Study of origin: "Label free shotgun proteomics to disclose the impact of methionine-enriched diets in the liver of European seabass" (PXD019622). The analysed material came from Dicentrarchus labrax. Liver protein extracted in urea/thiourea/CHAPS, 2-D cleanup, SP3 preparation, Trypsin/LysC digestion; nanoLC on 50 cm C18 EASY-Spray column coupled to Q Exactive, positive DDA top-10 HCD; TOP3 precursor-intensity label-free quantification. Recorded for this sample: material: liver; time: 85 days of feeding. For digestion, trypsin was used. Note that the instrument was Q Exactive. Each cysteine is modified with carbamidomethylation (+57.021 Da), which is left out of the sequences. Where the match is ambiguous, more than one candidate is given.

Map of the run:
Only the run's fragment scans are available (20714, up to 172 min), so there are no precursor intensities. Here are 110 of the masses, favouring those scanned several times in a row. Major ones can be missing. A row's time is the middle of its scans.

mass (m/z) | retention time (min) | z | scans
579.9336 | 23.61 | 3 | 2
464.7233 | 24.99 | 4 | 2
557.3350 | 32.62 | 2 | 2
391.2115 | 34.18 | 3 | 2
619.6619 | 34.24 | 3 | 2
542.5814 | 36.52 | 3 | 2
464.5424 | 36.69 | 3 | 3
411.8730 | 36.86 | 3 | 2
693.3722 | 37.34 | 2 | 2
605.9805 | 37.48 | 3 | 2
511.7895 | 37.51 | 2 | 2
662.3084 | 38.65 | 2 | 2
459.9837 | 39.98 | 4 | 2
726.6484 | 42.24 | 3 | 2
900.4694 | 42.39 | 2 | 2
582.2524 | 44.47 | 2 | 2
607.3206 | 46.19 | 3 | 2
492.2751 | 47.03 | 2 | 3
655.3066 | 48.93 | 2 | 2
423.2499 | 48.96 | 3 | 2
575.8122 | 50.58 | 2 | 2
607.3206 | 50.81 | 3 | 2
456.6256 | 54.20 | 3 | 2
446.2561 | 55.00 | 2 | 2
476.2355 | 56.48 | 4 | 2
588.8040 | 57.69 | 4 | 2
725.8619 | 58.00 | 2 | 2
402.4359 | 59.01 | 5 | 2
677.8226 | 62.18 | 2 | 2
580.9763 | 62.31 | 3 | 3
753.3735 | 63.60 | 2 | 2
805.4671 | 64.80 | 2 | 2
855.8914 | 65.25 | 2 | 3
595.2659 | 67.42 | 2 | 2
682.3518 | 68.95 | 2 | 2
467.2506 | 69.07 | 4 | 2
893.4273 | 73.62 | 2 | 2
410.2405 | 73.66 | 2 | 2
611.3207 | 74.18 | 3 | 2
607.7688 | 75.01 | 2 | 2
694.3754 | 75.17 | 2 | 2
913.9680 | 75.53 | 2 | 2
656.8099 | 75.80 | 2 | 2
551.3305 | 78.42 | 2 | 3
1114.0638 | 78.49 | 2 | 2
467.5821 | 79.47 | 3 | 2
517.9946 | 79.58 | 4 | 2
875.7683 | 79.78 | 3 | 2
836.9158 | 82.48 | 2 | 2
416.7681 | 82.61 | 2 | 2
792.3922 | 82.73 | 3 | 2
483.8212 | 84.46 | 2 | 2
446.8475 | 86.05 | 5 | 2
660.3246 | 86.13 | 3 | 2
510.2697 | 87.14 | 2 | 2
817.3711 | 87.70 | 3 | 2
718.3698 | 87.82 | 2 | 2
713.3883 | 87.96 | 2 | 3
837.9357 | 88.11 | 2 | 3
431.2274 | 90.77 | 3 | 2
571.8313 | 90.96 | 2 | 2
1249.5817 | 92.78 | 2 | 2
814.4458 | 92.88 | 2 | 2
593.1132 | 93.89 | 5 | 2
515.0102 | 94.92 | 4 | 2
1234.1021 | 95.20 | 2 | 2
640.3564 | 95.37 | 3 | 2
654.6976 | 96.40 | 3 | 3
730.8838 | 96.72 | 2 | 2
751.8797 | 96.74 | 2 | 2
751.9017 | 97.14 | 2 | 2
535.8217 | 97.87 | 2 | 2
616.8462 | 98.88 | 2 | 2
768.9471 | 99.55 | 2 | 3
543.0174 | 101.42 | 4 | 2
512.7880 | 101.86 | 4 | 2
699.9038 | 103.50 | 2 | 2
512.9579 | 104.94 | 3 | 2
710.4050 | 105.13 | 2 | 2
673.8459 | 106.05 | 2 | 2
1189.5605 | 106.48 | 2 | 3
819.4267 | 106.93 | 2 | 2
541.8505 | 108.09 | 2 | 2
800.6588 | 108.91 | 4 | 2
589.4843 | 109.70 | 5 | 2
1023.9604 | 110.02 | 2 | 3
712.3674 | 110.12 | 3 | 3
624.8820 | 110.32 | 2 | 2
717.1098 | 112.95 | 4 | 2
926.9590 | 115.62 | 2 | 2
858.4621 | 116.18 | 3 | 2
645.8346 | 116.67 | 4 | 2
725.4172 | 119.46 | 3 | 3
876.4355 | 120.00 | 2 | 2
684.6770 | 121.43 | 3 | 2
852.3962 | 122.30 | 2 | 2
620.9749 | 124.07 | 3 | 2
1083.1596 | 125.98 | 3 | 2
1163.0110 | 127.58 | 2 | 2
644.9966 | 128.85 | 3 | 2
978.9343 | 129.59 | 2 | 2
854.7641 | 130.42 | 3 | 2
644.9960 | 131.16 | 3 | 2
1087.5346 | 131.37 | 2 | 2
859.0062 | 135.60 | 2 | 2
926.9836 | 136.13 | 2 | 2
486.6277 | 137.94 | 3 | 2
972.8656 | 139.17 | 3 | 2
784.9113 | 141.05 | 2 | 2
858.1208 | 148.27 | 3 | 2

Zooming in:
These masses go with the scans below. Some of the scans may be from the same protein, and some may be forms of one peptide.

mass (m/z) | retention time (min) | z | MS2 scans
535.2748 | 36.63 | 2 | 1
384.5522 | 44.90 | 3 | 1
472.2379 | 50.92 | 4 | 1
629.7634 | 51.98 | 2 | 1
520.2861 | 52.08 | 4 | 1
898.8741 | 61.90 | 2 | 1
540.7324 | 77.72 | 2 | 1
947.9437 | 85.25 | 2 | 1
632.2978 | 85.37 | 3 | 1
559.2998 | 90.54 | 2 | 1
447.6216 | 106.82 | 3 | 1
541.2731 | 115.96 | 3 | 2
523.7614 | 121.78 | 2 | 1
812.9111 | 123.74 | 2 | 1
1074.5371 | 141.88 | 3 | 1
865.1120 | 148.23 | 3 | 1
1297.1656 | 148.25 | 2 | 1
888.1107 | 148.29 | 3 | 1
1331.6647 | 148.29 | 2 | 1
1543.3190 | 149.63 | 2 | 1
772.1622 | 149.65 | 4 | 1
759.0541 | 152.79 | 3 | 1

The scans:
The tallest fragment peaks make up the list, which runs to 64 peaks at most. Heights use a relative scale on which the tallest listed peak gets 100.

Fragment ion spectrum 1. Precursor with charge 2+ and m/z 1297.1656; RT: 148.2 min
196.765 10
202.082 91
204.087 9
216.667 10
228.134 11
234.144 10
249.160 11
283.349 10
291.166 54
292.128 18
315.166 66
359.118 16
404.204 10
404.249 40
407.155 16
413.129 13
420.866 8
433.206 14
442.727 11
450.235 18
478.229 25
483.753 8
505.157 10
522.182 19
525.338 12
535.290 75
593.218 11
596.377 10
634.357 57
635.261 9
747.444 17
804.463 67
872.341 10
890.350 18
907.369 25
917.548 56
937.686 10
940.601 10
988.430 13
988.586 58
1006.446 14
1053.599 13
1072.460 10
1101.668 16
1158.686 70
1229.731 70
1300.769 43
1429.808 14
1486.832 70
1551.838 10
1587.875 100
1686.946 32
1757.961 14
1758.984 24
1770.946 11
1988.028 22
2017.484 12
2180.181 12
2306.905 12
Candidate: SNLYQDDAVTGEAAGLALGLVMLGSK, probability 99%
Peak annotations:
y17+	1587.875
b2+	202.082
y5+	535.290
y13+	1229.731
y12+	1158.686
y16+	1486.832
y8+	804.463
b3+	315.166
y10+	988.586
y6+	634.357
y9+	917.548
y3+	291.166
y14+	1300.769
y4+	404.249
y18+	1686.946
b8+	907.369
b4+	478.229
y21+	1988.028
int. YQDD	522.182
b8-NH3+	890.350
int. YQ	292.128
a4+	450.235
y7+	747.444
int. QDD	359.118
int. YQD	407.155
y11+	1101.668
b9+	1006.446
y15+	1429.808
b9-H2O+	988.430
int. NL	228.134
y2+	234.144

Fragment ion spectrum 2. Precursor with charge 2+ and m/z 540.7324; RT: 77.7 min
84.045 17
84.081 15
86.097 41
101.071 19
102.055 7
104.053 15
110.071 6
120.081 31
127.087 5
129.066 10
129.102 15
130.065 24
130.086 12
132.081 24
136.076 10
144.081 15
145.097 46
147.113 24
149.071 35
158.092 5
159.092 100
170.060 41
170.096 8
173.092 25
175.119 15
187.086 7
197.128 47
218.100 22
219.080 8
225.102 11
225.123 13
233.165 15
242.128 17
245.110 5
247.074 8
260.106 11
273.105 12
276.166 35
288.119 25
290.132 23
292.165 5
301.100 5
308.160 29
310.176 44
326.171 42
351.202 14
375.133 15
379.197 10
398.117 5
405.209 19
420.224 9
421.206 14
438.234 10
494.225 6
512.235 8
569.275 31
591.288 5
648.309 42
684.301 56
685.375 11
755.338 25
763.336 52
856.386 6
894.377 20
Candidate: WMDGWETR, probability 99%
Peak annotations:
imm(W)	159.092
y6+	763.336
y5+	648.309
y2+	276.166
a2+	290.132
y7+	894.377
y3+	405.209
imm(E-H2O)	84.045
y1+	175.119
imm(M)	104.053
imm(E)	102.055
y4+	591.288
y1-NH3+	158.092

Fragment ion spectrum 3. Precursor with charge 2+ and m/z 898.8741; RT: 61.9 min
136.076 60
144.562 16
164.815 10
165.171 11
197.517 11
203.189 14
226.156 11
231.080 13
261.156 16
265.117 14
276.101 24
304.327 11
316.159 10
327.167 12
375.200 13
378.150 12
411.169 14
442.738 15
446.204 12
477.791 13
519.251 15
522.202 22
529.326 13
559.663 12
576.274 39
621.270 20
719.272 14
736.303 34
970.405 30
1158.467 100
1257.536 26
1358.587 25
Candidate: SGMYTVGMAYCGSGNNK, probability 99%
Peak annotations:
y11+	1158.467
imm(Y)	136.076
y6+	576.274
y7+	736.303
y9+	970.405
y12+	1257.536
y13+	1358.587
b3+	276.101
b5-H2O+	522.202
b6-H2O+	621.270
y2+	261.156
y5+	519.251
int. YT	265.117
y7-NH3+	719.272
y3+	375.200

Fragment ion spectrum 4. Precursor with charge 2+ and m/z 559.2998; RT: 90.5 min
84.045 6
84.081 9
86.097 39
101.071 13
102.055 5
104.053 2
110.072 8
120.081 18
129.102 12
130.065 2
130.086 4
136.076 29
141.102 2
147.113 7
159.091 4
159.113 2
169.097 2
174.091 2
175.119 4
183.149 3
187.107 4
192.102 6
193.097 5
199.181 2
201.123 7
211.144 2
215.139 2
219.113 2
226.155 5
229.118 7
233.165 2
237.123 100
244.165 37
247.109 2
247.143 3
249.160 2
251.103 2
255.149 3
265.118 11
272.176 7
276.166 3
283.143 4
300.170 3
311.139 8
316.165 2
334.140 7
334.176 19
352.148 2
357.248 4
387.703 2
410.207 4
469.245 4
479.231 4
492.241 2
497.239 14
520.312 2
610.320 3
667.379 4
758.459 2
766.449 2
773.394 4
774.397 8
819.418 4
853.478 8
Candidate: TYSVFYIPK, probability 99%
Peak annotations:
a2+	237.123
imm(L/I)	86.097
y2+	244.165
imm(Y)	136.076
int. SVF	334.176
imm(F)	120.081
int. YSVF	497.239
y1-H2O+	129.102
b2+	265.118
imm(K-NH3)	84.081
int. FY	311.139
y7+	853.478
y1+	147.113
b3-H2O+	334.140
y2-H2O+	226.155
y5+	667.379
int. VFY	410.207
int. SV	187.107
int. FY-CO	283.143
y3+	357.248
y1-NH3+	130.086
int. IP-CO	183.149
int. VF	247.143
y4+	520.312
int. SV-CO	159.113
y6+	766.449
int. SVF-H2O	316.165
int. YS	251.103
int. IP	211.144
int. SV-H2O	169.097
b3+	352.148
b2-H2O+	247.109

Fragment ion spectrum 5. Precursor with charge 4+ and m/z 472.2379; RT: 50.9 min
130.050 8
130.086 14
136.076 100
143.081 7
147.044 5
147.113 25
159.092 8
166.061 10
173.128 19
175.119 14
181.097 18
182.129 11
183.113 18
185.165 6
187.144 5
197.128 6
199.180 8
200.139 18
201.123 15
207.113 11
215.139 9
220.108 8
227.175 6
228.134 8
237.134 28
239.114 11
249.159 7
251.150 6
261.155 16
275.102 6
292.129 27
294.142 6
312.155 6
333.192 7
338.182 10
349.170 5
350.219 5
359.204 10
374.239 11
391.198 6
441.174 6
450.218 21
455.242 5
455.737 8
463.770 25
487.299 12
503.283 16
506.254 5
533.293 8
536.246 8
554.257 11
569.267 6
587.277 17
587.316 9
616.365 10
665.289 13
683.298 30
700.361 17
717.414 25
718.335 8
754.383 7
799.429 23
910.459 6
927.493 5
Candidate: VHTSEEIYQVIHTSDK, probability 99%
Peak annotations:
imm(Y)	136.076
b6+	683.298
b2+	237.134
int. YQ	292.129
y1+	147.113
y7+	799.429
y4+	450.218
int. QV-CO	200.139
y5+	587.277
y6+	700.361
y1-NH3+	130.086
b6-H2O+	665.289
int. HT	239.114
b5+	554.257
b3+	338.182
y8-NH3++	455.737
b5-H2O+	536.246
int. QV	228.134
y5-H2O+	569.267
y8-NH3+	910.459
int. HTSD	441.174
y5++	294.142
int. IH	251.150
int. YQV	391.198
y8-H2O++	455.242
int. VIH	350.219
y8+	927.493
y3+	349.170

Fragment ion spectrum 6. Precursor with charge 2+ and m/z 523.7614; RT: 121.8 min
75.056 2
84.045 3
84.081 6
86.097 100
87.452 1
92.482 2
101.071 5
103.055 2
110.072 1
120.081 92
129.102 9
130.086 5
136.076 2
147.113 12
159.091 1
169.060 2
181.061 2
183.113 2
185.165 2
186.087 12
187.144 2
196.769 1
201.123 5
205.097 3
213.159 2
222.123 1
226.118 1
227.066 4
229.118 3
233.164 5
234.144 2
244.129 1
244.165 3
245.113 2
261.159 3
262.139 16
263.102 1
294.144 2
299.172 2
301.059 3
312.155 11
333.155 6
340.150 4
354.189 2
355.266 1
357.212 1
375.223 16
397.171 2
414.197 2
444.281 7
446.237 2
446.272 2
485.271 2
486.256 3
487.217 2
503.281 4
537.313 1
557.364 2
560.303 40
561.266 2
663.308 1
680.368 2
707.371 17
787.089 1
Candidate: (-17.03)-QDIFGQLDK, probability 99%
Peak annotations:
imm(L/I)	86.097
imm(F)	120.081
y5+	560.303
y6+	707.371
y3+	375.223
y2+	262.139
int. GQ	186.087
y1+	147.113
a3+	312.155
y1-H2O+	129.102
int. FGQ	333.155
imm(K-NH3)	84.081
imm(Q)	101.071
y1-NH3+	130.086
int. DI-CO	201.123
int. IF-CO	233.164
b3+	340.150
b2+	227.066
y4+	503.281
int. IF	261.159
y4-NH3+	486.256
int. FG	205.097
int. DI	229.118
a1+	84.045
y6++	354.189
int. GQLD	414.197
y2-NH3+	245.113
int. GQL	299.172
int. IFGQ	446.237
b4+	487.217
y4-H2O+	485.271
y2-H2O+	244.129
y3-H2O+	357.212

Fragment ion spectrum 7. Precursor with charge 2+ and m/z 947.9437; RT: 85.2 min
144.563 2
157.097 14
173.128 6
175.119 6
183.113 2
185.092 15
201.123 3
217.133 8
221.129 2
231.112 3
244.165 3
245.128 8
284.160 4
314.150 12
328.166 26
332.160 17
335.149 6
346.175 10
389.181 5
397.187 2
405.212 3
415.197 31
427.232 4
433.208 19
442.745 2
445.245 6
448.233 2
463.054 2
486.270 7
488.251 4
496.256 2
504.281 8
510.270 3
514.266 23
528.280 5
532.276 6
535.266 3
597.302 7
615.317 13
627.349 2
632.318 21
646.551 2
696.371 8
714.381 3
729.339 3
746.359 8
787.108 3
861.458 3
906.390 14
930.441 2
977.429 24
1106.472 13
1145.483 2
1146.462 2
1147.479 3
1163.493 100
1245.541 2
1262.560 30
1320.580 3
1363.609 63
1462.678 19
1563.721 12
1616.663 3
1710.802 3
Candidate: SPFTVTVGEACNPSLCR, probability 99%
Peak annotations:
y10+	1163.493
y12+	1363.609
b4-H2O+	415.197
y11+	1262.560
int. PFT-H2O	328.166
y8+	977.429
b5-H2O+	514.266
y5+	632.318
b4+	433.208
y13+	1462.678
b3+	332.160
b2+	185.092
a2+	157.097
y7+	906.390
b6-H2O+	615.317
y9+	1106.472
y14+	1563.721
b3-H2O+	314.150
int. PFT	346.175
int. PF-CO	217.133
a5+	504.281
y6+	746.359
int. PF	245.128
y2+	335.149
y1+	175.119
int. TV-CO	173.128
b5+	532.276
int. PFTV	445.245
a4+	405.212
y15+	1710.802
y4+	535.266
b7-H2O+	714.381
int. TV	201.123
y6-NH3+	729.339
y10-NH3+	1146.462
y3+	448.233
y10-H2O+	1145.483
int. TV-H2O	183.113

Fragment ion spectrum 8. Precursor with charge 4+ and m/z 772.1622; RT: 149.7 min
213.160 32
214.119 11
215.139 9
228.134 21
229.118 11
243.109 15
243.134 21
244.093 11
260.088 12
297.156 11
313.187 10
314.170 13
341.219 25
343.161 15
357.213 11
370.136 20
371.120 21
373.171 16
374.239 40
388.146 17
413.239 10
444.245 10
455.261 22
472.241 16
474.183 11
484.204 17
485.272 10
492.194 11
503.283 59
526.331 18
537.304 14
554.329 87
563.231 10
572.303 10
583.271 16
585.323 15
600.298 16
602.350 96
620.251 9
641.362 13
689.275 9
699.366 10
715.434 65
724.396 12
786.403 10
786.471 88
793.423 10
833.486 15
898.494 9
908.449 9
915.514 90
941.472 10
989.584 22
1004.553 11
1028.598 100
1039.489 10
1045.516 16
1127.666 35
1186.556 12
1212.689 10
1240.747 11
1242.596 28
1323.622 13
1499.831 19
Candidate: VLQNVSTSTDAGSVVQGSDLVLEAIVENLK, probability 99%
Peak annotations:
y9+	1028.598
y5+	602.350
y8+	915.514
y7+	786.471
b5+	554.329
y6+	715.434
y4+	503.283
y3+	374.239
y10+	1127.666
b2+	213.160
b13-H2O+	1242.596
b3+	341.219
b4+	455.261
int. LE	243.134
int. VQ	228.134
y14+	1499.831
a5+	526.331
int. QGSD	388.146
b10+	1045.516
int. GSDL	373.171
int. VEN	343.161
int. QN	243.109
y5-NH3+	585.323
b5-NH3+	537.304
b6+	641.362
int. LEA	314.170
int. GSD	260.088
b7-H2O+	724.396
int. EN	244.093
int. DL	229.118
y11+	1240.747
y3-NH3+	357.213
int. NV	214.119
y4-H2O+	485.272
int. VLEA	413.239
int. LE-CO	215.139
y8-NH3+	898.494

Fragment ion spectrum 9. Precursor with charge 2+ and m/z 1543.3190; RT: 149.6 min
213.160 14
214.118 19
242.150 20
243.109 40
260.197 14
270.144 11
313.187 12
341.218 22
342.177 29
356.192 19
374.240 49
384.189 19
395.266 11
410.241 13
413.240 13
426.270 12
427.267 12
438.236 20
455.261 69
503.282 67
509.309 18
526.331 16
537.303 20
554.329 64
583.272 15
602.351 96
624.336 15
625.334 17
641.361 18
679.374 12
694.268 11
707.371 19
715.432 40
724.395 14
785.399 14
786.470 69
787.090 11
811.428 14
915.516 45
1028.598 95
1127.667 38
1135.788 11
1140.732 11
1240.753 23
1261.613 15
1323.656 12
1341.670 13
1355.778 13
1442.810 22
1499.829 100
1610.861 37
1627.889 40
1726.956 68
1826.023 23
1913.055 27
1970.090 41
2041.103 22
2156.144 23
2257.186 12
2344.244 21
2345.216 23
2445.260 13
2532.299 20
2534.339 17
The same neutral mass as scan 8, at another charge and at about the same time. Recurring here: scan 8's y5+, y6+, y7+, y8+, y9+, y10+, y11+ and y14+.
Candidate: VLQNVSTSTDAGSVVQGSDLVLEAIVENLK, probability 99%
Peak annotations:
y14+	1499.829
y5+	602.351
y9+	1028.598
y7+	786.470
b4+	455.261
y16+	1726.956
y4+	503.282
b5+	554.329
y3+	374.240
y8+	915.516
y19+	1970.090
y15+	1627.889
y6+	715.432
int. QN	243.109
y10+	1127.667
y15-NH3+	1610.861
int. QNV	342.177
y18+	1913.055
y11+	1240.753
y21+	2156.144
y17+	1826.023
y20+	2041.103
y13+	1442.810
b3+	341.218
int. LQ	242.150
b4-NH3+	438.236
y25+	2532.299
b5-NH3+	537.303
int. LQN	356.192
int. NV	214.118
b6+	641.361
a5+	526.331
b6-NH3+	624.336
y2+	260.197
b2+	213.160
b7-H2O+	724.395
b8-H2O+	811.428
b14-H2O+	1341.670
y24+	2445.260
int. VLEA	413.240
y12+	1355.778
a4+	427.267
y22+	2257.186

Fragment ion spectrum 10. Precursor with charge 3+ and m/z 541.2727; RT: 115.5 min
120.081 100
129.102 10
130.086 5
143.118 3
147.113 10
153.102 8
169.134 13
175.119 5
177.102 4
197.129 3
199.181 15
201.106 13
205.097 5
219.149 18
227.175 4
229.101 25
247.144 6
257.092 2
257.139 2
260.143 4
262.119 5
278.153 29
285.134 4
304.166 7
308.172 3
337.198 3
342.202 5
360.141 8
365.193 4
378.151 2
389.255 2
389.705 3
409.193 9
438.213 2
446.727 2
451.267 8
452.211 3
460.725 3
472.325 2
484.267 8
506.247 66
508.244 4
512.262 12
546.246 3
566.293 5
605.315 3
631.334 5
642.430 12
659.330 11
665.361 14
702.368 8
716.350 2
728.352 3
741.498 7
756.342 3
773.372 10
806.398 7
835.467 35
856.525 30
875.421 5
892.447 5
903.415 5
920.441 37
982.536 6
Candidate: FGGLHFFNPVPMMK, probability 99%
Peak annotations:
imm(F)	120.081
y4+	506.247
b8+	920.441
y2+	278.153
int. PM	229.101
int. PV-CO	169.134
int. PM-CO	201.106
b5+	512.262
b6+	659.330
y1+	147.113
y1-H2O+	129.102
y3+	409.193
int. PMM	360.141
y6+	702.368
a5+	484.267
b7+	806.398
y1-NH3+	130.086
a6+	631.334
a8+	892.447
b8-NH3+	903.415
b2+	205.097
b3+	262.119
a2+	177.102
int. GGLH	365.193
y2-H2O+	260.143
int. HF	285.134
int. HFFN	546.246
b8++	460.725
int. PV	197.129
y5+	605.315
int. GLH	308.172
b8-NH3++	452.211
int. HF-CO	257.139

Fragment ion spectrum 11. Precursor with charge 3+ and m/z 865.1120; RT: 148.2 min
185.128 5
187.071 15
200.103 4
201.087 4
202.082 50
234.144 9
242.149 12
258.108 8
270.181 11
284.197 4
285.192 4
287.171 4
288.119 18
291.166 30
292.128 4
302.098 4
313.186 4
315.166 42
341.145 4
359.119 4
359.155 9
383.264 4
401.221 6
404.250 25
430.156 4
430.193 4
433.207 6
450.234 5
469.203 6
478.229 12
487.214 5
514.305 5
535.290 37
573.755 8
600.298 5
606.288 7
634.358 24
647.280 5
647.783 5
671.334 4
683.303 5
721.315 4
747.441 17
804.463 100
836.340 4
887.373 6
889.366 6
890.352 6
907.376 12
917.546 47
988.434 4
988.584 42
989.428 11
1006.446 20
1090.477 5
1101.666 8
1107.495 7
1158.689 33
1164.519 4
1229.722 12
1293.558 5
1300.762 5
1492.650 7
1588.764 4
The same neutral mass as scan 1, at another charge and at about the same time. Shared peaks include scan 1's y7+, y8+, y9+, y10+, y11+, y12+, y13+ and y14+.
Candidate: SNLYQDDAVTGEAAGLALGLVMLGSK, probability 99%
Peak annotations:
y8+	804.463
b2+	202.082
y9+	917.546
b3+	315.166
y10+	988.584
y5+	535.290
y12+	1158.689
y3+	291.166
y4+	404.250
y6+	634.358
b9+	1006.446
int. TGE	288.119
y7+	747.441
int. DA	187.071
y13+	1229.722
b4+	478.229
int. AGL	242.149
b8+	907.376
int. GLV	270.181
b9-NH3+	989.428
int. TGEA	359.155
y2+	234.144
y11+	1101.666
int. GEA	258.108
b15+	1492.650
b5+	606.288
b10+	1107.495
b8-H2O+	889.366
b8-NH3+	890.352
int. GLVM	401.221
b12+	1293.558
int. LA	185.128
a4+	450.234
y14+	1300.762
b7+	836.340
a3+	287.171
int. AAG	200.103
int. EA	201.087
b11+	1164.519
int. QDDA	430.156
b9-H2O+	988.434
b6+	721.315
int. DDA	302.098
int. AAGL	313.186
int. LGLV	383.264
int. QDD	359.119
int. LGL	284.197
int. YQ	292.128

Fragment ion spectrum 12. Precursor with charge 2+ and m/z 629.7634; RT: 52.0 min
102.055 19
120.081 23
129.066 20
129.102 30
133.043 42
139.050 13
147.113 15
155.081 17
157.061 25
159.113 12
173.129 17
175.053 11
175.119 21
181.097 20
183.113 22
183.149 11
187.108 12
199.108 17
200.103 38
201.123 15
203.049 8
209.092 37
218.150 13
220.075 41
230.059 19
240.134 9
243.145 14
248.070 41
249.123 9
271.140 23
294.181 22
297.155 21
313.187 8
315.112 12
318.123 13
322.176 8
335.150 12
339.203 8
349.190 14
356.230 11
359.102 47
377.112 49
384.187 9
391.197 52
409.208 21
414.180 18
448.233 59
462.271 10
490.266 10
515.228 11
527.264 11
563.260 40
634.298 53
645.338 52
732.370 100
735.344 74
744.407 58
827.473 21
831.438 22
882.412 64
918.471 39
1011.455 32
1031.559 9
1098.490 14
Candidate: CSEFTADICR, probability 99%
Peak annotations:
y6+	735.344
y7+	882.412
y3+	448.233
y5+	634.298
b3+	377.112
b3-H2O+	359.102
a1+	133.043
a2+	220.075
b2+	248.070
y4+	563.260
y8+	1011.455
imm(F)	120.081
y1+	175.119
imm(E)	102.055
b2-H2O+	230.059
y9+	1098.490
y2-NH3+	318.123
y2+	335.150
Probably mixed in: EPISVSPAQMAK [z=2] - y1+ 147.113, y2+ 218.150, y3+ 349.190, y6+ 645.338, y7+ 732.370, y8+ 831.438, y9+ 918.471, y10+ 1031.559

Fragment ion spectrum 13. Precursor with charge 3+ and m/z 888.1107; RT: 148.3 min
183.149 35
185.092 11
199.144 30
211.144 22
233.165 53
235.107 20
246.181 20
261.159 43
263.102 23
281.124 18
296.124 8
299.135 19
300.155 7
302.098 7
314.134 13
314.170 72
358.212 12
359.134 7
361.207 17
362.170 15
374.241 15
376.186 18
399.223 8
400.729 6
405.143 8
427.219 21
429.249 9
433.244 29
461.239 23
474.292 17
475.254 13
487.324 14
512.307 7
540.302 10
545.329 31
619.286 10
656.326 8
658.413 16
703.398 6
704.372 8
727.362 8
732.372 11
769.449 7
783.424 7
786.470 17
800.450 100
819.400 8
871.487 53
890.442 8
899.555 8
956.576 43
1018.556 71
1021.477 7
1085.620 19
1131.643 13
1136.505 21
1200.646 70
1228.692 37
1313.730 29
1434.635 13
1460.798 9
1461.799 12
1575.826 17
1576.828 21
Candidate: FIIDGWSAMDPSNPLFAPSELLNK, probability 99%
Peak annotations:
y7+	800.450
y9+	1018.556
y8+	871.487
a2+	233.165
b2+	261.159
y11+	1228.692
int. PSEL	427.219
b10+	1136.505
int. PSN	299.135
int. PSN-H2O	281.124
b3+	374.241
y4+	487.324
int. PSE	314.134
b13+	1434.635
y10+	1131.643
int. PLF	358.212
b6+	732.372
int. PSELL	540.302
int. PLFA	429.249
b8+	890.442
int. PSE-H2O	296.124
int. SAMD	405.143
a6+	704.372
b7+	819.400
int. IIDG	399.223
y7-NH3+	783.424
b9+	1021.477
int. DGW	359.134
y6+	703.398
y7++	400.729

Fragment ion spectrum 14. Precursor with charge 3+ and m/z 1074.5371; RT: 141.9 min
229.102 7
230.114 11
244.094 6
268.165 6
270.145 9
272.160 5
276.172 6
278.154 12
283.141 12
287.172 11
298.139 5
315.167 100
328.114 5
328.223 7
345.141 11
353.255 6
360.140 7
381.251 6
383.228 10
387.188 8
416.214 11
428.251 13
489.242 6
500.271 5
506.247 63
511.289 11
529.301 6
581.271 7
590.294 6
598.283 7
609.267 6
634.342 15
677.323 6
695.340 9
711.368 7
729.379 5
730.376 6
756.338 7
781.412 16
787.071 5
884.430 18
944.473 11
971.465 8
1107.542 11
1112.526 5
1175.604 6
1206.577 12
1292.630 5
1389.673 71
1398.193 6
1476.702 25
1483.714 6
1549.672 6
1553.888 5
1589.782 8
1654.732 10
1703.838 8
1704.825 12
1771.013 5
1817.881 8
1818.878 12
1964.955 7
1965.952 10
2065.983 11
Candidate: SNLLTQDTGLLTFNNLSPGQYYFKPMMK, probability 99%
Peak annotations:
b3+	315.167
y11+	1389.673
y4+	506.247
y12+	1476.702
y6+	781.412
y5+	634.342
b4+	428.251
y15+ M+1	1818.878
int. PGQ	283.141
y2+	278.154
y8+	1107.542
y17+	2065.983
b5-H2O+	511.289
a3+	287.172
y7+	944.473
int. TQ	230.114
int. TQD	345.141
y16+ M+1	1965.952
y11++	695.340
y13+	1589.782
y14+	1703.838
int. DTGL	387.188
y15+	1817.881
int. PGQYYF	756.338
int. PM	229.102
y16+	1964.955
int. LLT	328.223
int. PMM	360.140
int. PGQYY	609.267
b25-H2O++	1398.193
b5+	529.301
int. FK	276.172
int. QD	244.094
y10+	1292.630
b3-NH3+	298.139
int. TGL	272.160

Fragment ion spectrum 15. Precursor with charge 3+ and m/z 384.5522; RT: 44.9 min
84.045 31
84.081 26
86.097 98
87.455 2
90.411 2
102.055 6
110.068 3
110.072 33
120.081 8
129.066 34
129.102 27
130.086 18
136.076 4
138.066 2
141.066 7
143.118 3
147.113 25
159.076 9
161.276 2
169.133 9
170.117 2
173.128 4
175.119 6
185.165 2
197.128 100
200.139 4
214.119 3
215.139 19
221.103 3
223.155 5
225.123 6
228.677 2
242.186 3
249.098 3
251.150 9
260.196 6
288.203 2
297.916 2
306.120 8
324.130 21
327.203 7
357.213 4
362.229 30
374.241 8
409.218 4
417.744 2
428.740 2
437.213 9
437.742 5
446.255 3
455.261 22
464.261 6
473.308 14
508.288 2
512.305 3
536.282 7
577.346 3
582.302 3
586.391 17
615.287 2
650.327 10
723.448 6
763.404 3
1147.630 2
Candidate: EIGEHLVNIK, probability 99%
Peak annotations:
imm(L/I)	86.097
imm(H)	110.072
imm(E-H2O)	84.045
y6++	362.229
y1-H2O+	129.102
imm(K-NH3)	84.081
y1+	147.113
y8++	455.261
int. GEH	324.130
a2+	215.139
y1-NH3+	130.086
y5+	586.391
y4+	473.308
int. IGEH	437.213
int. HL	251.150
int. GEH-H2O	306.120
y3+	374.241
int. LVN	327.203
a1+	102.055
y6+	723.448
y2+	260.196
b2-H2O+	225.123
int. HLVN	464.261
int. HL-CO	223.155
y3-NH3+	357.213
int. VN	214.119
y8-H2O++	446.255
y2-H2O+	242.186
y7-H2O++	417.744

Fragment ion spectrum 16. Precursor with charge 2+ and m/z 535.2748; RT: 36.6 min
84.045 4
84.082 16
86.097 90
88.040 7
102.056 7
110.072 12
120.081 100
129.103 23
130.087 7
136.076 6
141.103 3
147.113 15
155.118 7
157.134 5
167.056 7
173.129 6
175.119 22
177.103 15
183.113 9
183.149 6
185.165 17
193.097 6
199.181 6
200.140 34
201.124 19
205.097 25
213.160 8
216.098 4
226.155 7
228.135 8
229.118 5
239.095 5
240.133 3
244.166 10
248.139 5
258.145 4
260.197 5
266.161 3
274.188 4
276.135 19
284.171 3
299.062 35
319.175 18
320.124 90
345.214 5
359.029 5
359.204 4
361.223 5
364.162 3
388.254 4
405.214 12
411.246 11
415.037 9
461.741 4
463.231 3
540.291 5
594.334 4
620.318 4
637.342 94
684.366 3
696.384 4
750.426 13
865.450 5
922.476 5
Candidate: FGDLPEHVR, probability 99%
Peak annotations:
imm(F)	120.081
y5+	637.342
b3+	320.124
imm(L/I)	86.097
b2+	205.097
y1+	175.119
int. DL-CO	201.124
y5++	319.175
a2+	177.103
y6+	750.426
imm(H)	110.072
y3+	411.246
imm(E)	102.056
imm(D)	88.040
y7+	865.450
y8+	922.476
y4+	540.291
int. DL	229.118
imm(E-H2O)	84.045
y5-NH3+	620.318
y8++	461.741
y2+	274.188
int. PEHV	463.231
int. PEH	364.162

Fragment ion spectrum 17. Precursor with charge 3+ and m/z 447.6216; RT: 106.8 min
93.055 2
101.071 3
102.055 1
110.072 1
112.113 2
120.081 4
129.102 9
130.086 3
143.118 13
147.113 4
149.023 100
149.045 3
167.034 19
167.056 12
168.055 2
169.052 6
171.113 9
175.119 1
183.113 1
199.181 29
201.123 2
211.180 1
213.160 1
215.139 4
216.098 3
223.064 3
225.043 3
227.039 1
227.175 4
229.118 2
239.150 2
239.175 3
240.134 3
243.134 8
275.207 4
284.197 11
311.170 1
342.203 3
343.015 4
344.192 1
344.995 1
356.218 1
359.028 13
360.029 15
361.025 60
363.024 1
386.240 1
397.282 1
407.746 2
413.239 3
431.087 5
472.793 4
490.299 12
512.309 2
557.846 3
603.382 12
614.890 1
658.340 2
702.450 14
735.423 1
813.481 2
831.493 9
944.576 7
Candidate: LIGLLEVLSQKK, probability 99%
Peak annotations:
a2+	199.181
y6+	702.450
y5+	603.382
y4+	490.299
b3+	284.197
y1-H2O+	129.102
y7+	831.493
y8+	944.576
b2+	227.175
y1+	147.113
y2+	275.207
y8++	472.793
y1-NH3+	130.086
y10++	557.846
int. GLLE	413.239
int. LEV	342.203
imm(Q)	101.071
y7-H2O+	813.481
y3-NH3+	386.240
b4+	397.282
imm(E)	102.055
int. SQK	344.192
int. LLE	356.218

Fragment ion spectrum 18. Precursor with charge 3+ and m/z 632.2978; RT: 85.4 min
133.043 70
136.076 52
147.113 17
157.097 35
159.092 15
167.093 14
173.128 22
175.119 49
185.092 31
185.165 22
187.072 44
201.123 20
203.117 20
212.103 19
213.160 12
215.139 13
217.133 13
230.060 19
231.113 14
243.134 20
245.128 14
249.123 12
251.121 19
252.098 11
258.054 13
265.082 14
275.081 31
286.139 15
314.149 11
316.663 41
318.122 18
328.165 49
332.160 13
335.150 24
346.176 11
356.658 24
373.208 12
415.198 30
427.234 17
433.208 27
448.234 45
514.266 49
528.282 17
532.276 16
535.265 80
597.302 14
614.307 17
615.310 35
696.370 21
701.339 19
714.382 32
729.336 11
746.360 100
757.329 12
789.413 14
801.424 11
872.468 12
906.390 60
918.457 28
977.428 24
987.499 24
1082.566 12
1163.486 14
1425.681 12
The same neutral mass as scan 7, in a different charge state and at about the same time. Recurring here: that scan's y1+, y2+, y3+, y4+, y6+, y7+, y8+ and y10+.
Candidate: SPFTVTVGEACNPSLCR, probability 99%
Peak annotations:
y6+	746.360
y4+	535.265
imm(C(cam))	133.043
y7+	906.390
y1+	175.119
int. PFT-H2O	328.165
b5-H2O+	514.266
y3+	448.234
int. GE	187.072
y5++	316.663
a2+	157.097
b6-H2O+	615.310
b7-H2O+	714.382
int. CN	275.081
b2+	185.092
b4-H2O+	415.198
b9+	918.457
b4+	433.208
y8+	977.428
y2+	335.150
int. TV-CO	173.128
int. TV	201.123
int. NP	212.103
y2-NH3+	318.122
y5-H2O+	614.307
b5+	532.276
int. VGE	286.139
int. PF	245.128
b8+	789.413
int. FT-H2O	231.113
y10+	1163.486
b3+	332.160
int. PF-CO	217.133
int. FT	249.123
y6-NH3+	729.336
int. PFT	346.176
b3-H2O+	314.149

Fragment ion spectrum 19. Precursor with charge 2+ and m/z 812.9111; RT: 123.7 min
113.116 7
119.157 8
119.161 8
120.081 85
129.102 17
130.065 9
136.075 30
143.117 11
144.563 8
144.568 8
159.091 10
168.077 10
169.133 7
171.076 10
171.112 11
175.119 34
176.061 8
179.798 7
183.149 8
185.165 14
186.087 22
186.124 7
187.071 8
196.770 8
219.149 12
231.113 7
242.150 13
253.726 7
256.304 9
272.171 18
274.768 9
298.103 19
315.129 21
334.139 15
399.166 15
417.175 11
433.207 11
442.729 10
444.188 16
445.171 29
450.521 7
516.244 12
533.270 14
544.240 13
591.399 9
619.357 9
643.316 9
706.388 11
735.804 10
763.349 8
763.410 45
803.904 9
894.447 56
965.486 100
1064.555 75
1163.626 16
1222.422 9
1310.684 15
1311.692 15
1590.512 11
Candidate: QGEFVVAMGSPFSLR, probability 99%
Peak annotations:
y9+	965.486
imm(F)	120.081
y10+	1064.555
y8+	894.447
y7+	763.410
y1+	175.119
b4-NH3+	445.171
b2+	186.087
b3+	315.129
b3-NH3+	298.103
y11+	1163.626
b4-H2O+	444.188
int. GEF	334.139
y12+ M+1	1311.692
y12+	1310.684
b5-NH3+	544.240
int. GEFV	433.207
int. VA-CO	143.117
y6+	706.388
int. VA	171.112
b2-H2O+	168.077
y5+	619.357
precursor-H2O++	803.904
int. GE	187.071

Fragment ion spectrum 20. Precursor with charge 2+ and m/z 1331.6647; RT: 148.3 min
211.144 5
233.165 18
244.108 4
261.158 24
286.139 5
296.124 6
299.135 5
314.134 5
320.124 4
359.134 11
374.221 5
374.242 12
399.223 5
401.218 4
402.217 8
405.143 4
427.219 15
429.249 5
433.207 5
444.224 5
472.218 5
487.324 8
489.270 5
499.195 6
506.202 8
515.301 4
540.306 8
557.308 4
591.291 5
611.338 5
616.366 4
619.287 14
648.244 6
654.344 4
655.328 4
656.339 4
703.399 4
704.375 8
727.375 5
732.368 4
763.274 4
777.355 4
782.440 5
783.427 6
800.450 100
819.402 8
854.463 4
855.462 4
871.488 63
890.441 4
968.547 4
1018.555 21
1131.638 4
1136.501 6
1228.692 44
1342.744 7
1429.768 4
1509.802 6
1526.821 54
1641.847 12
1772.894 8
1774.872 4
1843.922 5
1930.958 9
The same neutral mass as scan 13, at another charge and at about the same time. Recurring here: that scan's b10+, y4+, y6+, y7+, y8+, y9+, y10+ and y11+.
Candidate: FIIDGWSAMDPSNPLFAPSELLNK, probability 99%
Peak annotations:
y7+	800.450
y8+	871.488
y14+	1526.821
y11+	1228.692
b2+	261.158
y9+	1018.555
a2+	233.165
int. PSEL	427.219
y15+	1641.847
b3+	374.242
int. DGW	359.134
y18+	1930.958
a6+	704.375
y4+	487.324
y16+	1772.894
b7+	819.402
int. PSELL	540.306
y12+	1342.744
y14-NH3+	1509.802
y7-NH3+	783.427
int. PSE-H2O	296.124
b10+	1136.501
int. PL	211.144
int. IDG	286.139
int. PSE	314.134
int. IDGW	472.218
int. PLFA	429.249
b4+	489.270
y17+	1843.922
int. PSN	299.135
y7-H2O+	782.440
int. IIDG	399.223
int. PSELLN	654.344
y13+	1429.768
b6+	732.368
y6+	703.399
y5+	616.366
b8+	890.441
int. GW	244.108
int. SAMD	405.143
int. PSNPLF	656.339
y10+	1131.638
y8-NH3+	854.463

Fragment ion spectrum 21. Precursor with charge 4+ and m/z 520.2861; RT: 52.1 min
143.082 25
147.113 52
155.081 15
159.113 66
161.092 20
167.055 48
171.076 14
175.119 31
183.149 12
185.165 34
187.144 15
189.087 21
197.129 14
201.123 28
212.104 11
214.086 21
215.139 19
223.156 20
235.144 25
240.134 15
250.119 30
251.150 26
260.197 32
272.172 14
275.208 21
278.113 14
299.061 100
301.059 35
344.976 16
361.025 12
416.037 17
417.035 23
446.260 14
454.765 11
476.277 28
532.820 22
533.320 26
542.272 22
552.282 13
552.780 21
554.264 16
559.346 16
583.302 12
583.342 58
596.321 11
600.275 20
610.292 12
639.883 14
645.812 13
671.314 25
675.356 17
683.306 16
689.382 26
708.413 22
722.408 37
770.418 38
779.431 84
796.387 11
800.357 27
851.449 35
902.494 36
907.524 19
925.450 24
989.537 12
Candidate: HLYGEAELTLSRPVTHVR, probability 99%
Peak annotations:
y10++	583.342
y1+	175.119
y8++	476.277
b7+	800.357
b2+	251.150
y9++ M+1	533.320
b6+	671.314
y9++	532.820
y6+	708.413
a2+	223.156
b5+	600.275
y11++	639.883

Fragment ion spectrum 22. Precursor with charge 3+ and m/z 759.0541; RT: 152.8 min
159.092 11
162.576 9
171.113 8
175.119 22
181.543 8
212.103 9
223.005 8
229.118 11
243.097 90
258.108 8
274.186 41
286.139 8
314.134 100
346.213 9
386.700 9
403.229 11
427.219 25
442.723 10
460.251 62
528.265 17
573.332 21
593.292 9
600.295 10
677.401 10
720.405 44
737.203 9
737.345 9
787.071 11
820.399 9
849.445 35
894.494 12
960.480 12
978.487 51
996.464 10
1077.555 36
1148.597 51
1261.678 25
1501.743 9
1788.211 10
Candidate: (+42.01)-AEALTTQEQLAVEEFLGEVR, probability 99%
Peak annotations:
b3+	314.134
b2+	243.097
y4+	460.251
y8+	978.487
y10+	1148.597
y6+	720.405
y2+	274.186
y9+	1077.555
y7+	849.445
y11+	1261.678
b4+	427.219
y1+	175.119
y5+	573.332
b5+	528.265
y8-H2O+	960.480
int. VE	229.118
y3+	403.229
b9-H2O+	996.464
y13-NH3+	1501.743
int. AV	171.113
int. QE	258.108
a3+	286.139

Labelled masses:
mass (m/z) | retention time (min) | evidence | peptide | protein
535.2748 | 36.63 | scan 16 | FGDLPEHVR | C3/C5 convertase (A0A8C4EH92)
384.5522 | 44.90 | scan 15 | EIGEHLVNIK | Calponin-homology (CH) domain-containing protein (A0A8C4I1L6)
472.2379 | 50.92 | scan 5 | VHTSEEIYQVIHTSDK | Serine protease HTRA2, mitochondrial (A0A8C4H3S8)
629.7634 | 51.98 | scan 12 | CSEFTADICR | Isocitrate dehydrogenase [NAD] subunit, mitochondrial (A0A8P4KI03)
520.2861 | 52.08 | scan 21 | HLYGEAELTLSRPVTHVR | allc
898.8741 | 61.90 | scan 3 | SGMYTVGMAYCGSGNNK | psmd1
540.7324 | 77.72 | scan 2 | WMDGWETR | allc
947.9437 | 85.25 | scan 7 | SPFTVTVGEACNPSLCR | Calponin-homology (CH) domain-containing protein (A0A8C4I1L6)
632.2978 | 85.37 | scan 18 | SPFTVTVGEACNPSLCR | Calponin-homology (CH) domain-containing protein (A0A8C4I1L6)
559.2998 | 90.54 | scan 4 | TYSVFYIPK | Calponin-homology (CH) domain-containing protein (A0A8C4I1L6)
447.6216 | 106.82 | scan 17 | LIGLLEVLSQKK | Calponin-homology (CH) domain-containing protein (A0A8C4I1L6)
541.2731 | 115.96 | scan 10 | FGGLHFFNPVPMMK | hadh
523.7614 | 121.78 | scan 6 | (-17.03)-QDIFGQLDK | hadh
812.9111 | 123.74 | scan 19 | QGEFVVAMGSPFSLR | Serine protease HTRA2, mitochondrial (A0A8C4H3S8)
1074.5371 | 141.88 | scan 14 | SNLLTQDTGLLTFNNLSPGQYYFKPMMK | nomo
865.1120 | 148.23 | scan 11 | SNLYQDDAVTGEAAGLALGLVMLGSK | psmd1
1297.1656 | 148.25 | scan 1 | SNLYQDDAVTGEAAGLALGLVMLGSK | psmd1
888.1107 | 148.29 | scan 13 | FIIDGWSAMDPSNPLFAPSELLNK | hadh
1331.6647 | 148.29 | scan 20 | FIIDGWSAMDPSNPLFAPSELLNK | hadh
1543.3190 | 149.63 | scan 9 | VLQNVSTSTDAGSVVQGSDLVLEAIVENLK | hadh
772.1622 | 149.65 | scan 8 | VLQNVSTSTDAGSVVQGSDLVLEAIVENLK | hadh
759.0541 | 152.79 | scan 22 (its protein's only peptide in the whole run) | (+42.01)-AEALTTQEQLAVEEFLGEVR | ptpn9b (rests on one peptide)

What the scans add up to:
- Scans 1, 3 and 11: 2 peptides of 26S proteasome non-ATPase regulatory subunit 1 (psmd1, A0A8P4KFW8). These scans cover residues 500-525 and 582-598 of its 977 residues.
- Scans 2 and 21: 2 peptides of Allantoate amidinohydrolase (allc, A0A8C4F4K5). These scans cover residues 57-64 and 340-357 of its 400 residues.
- Scans 4, 7, 15, 17 and 18: 4 peptides of Calponin-homology (CH) domain-containing protein (A0A8C4I1L6). These scans cover residues 76-87, 341-349, 468-484 and 1890-1899 of its 2552 residues.
- Scans 5 and 19: 2 peptides of Serine protease HTRA2, mitochondrial (LOC127355090, A0A8C4H3S8). These scans cover residues 238-252 and 407-422 of its 444 residues.
- Scans 6, 8, 9, 10, 13 and 20: 4 peptides of Hydroxyacyl-coenzyme A dehydrogenase, mitochondrial (hadh, A0A8C4ENF5). These scans cover residues 91-120, 123-131, 161-174 and 267-290 of its 314 residues.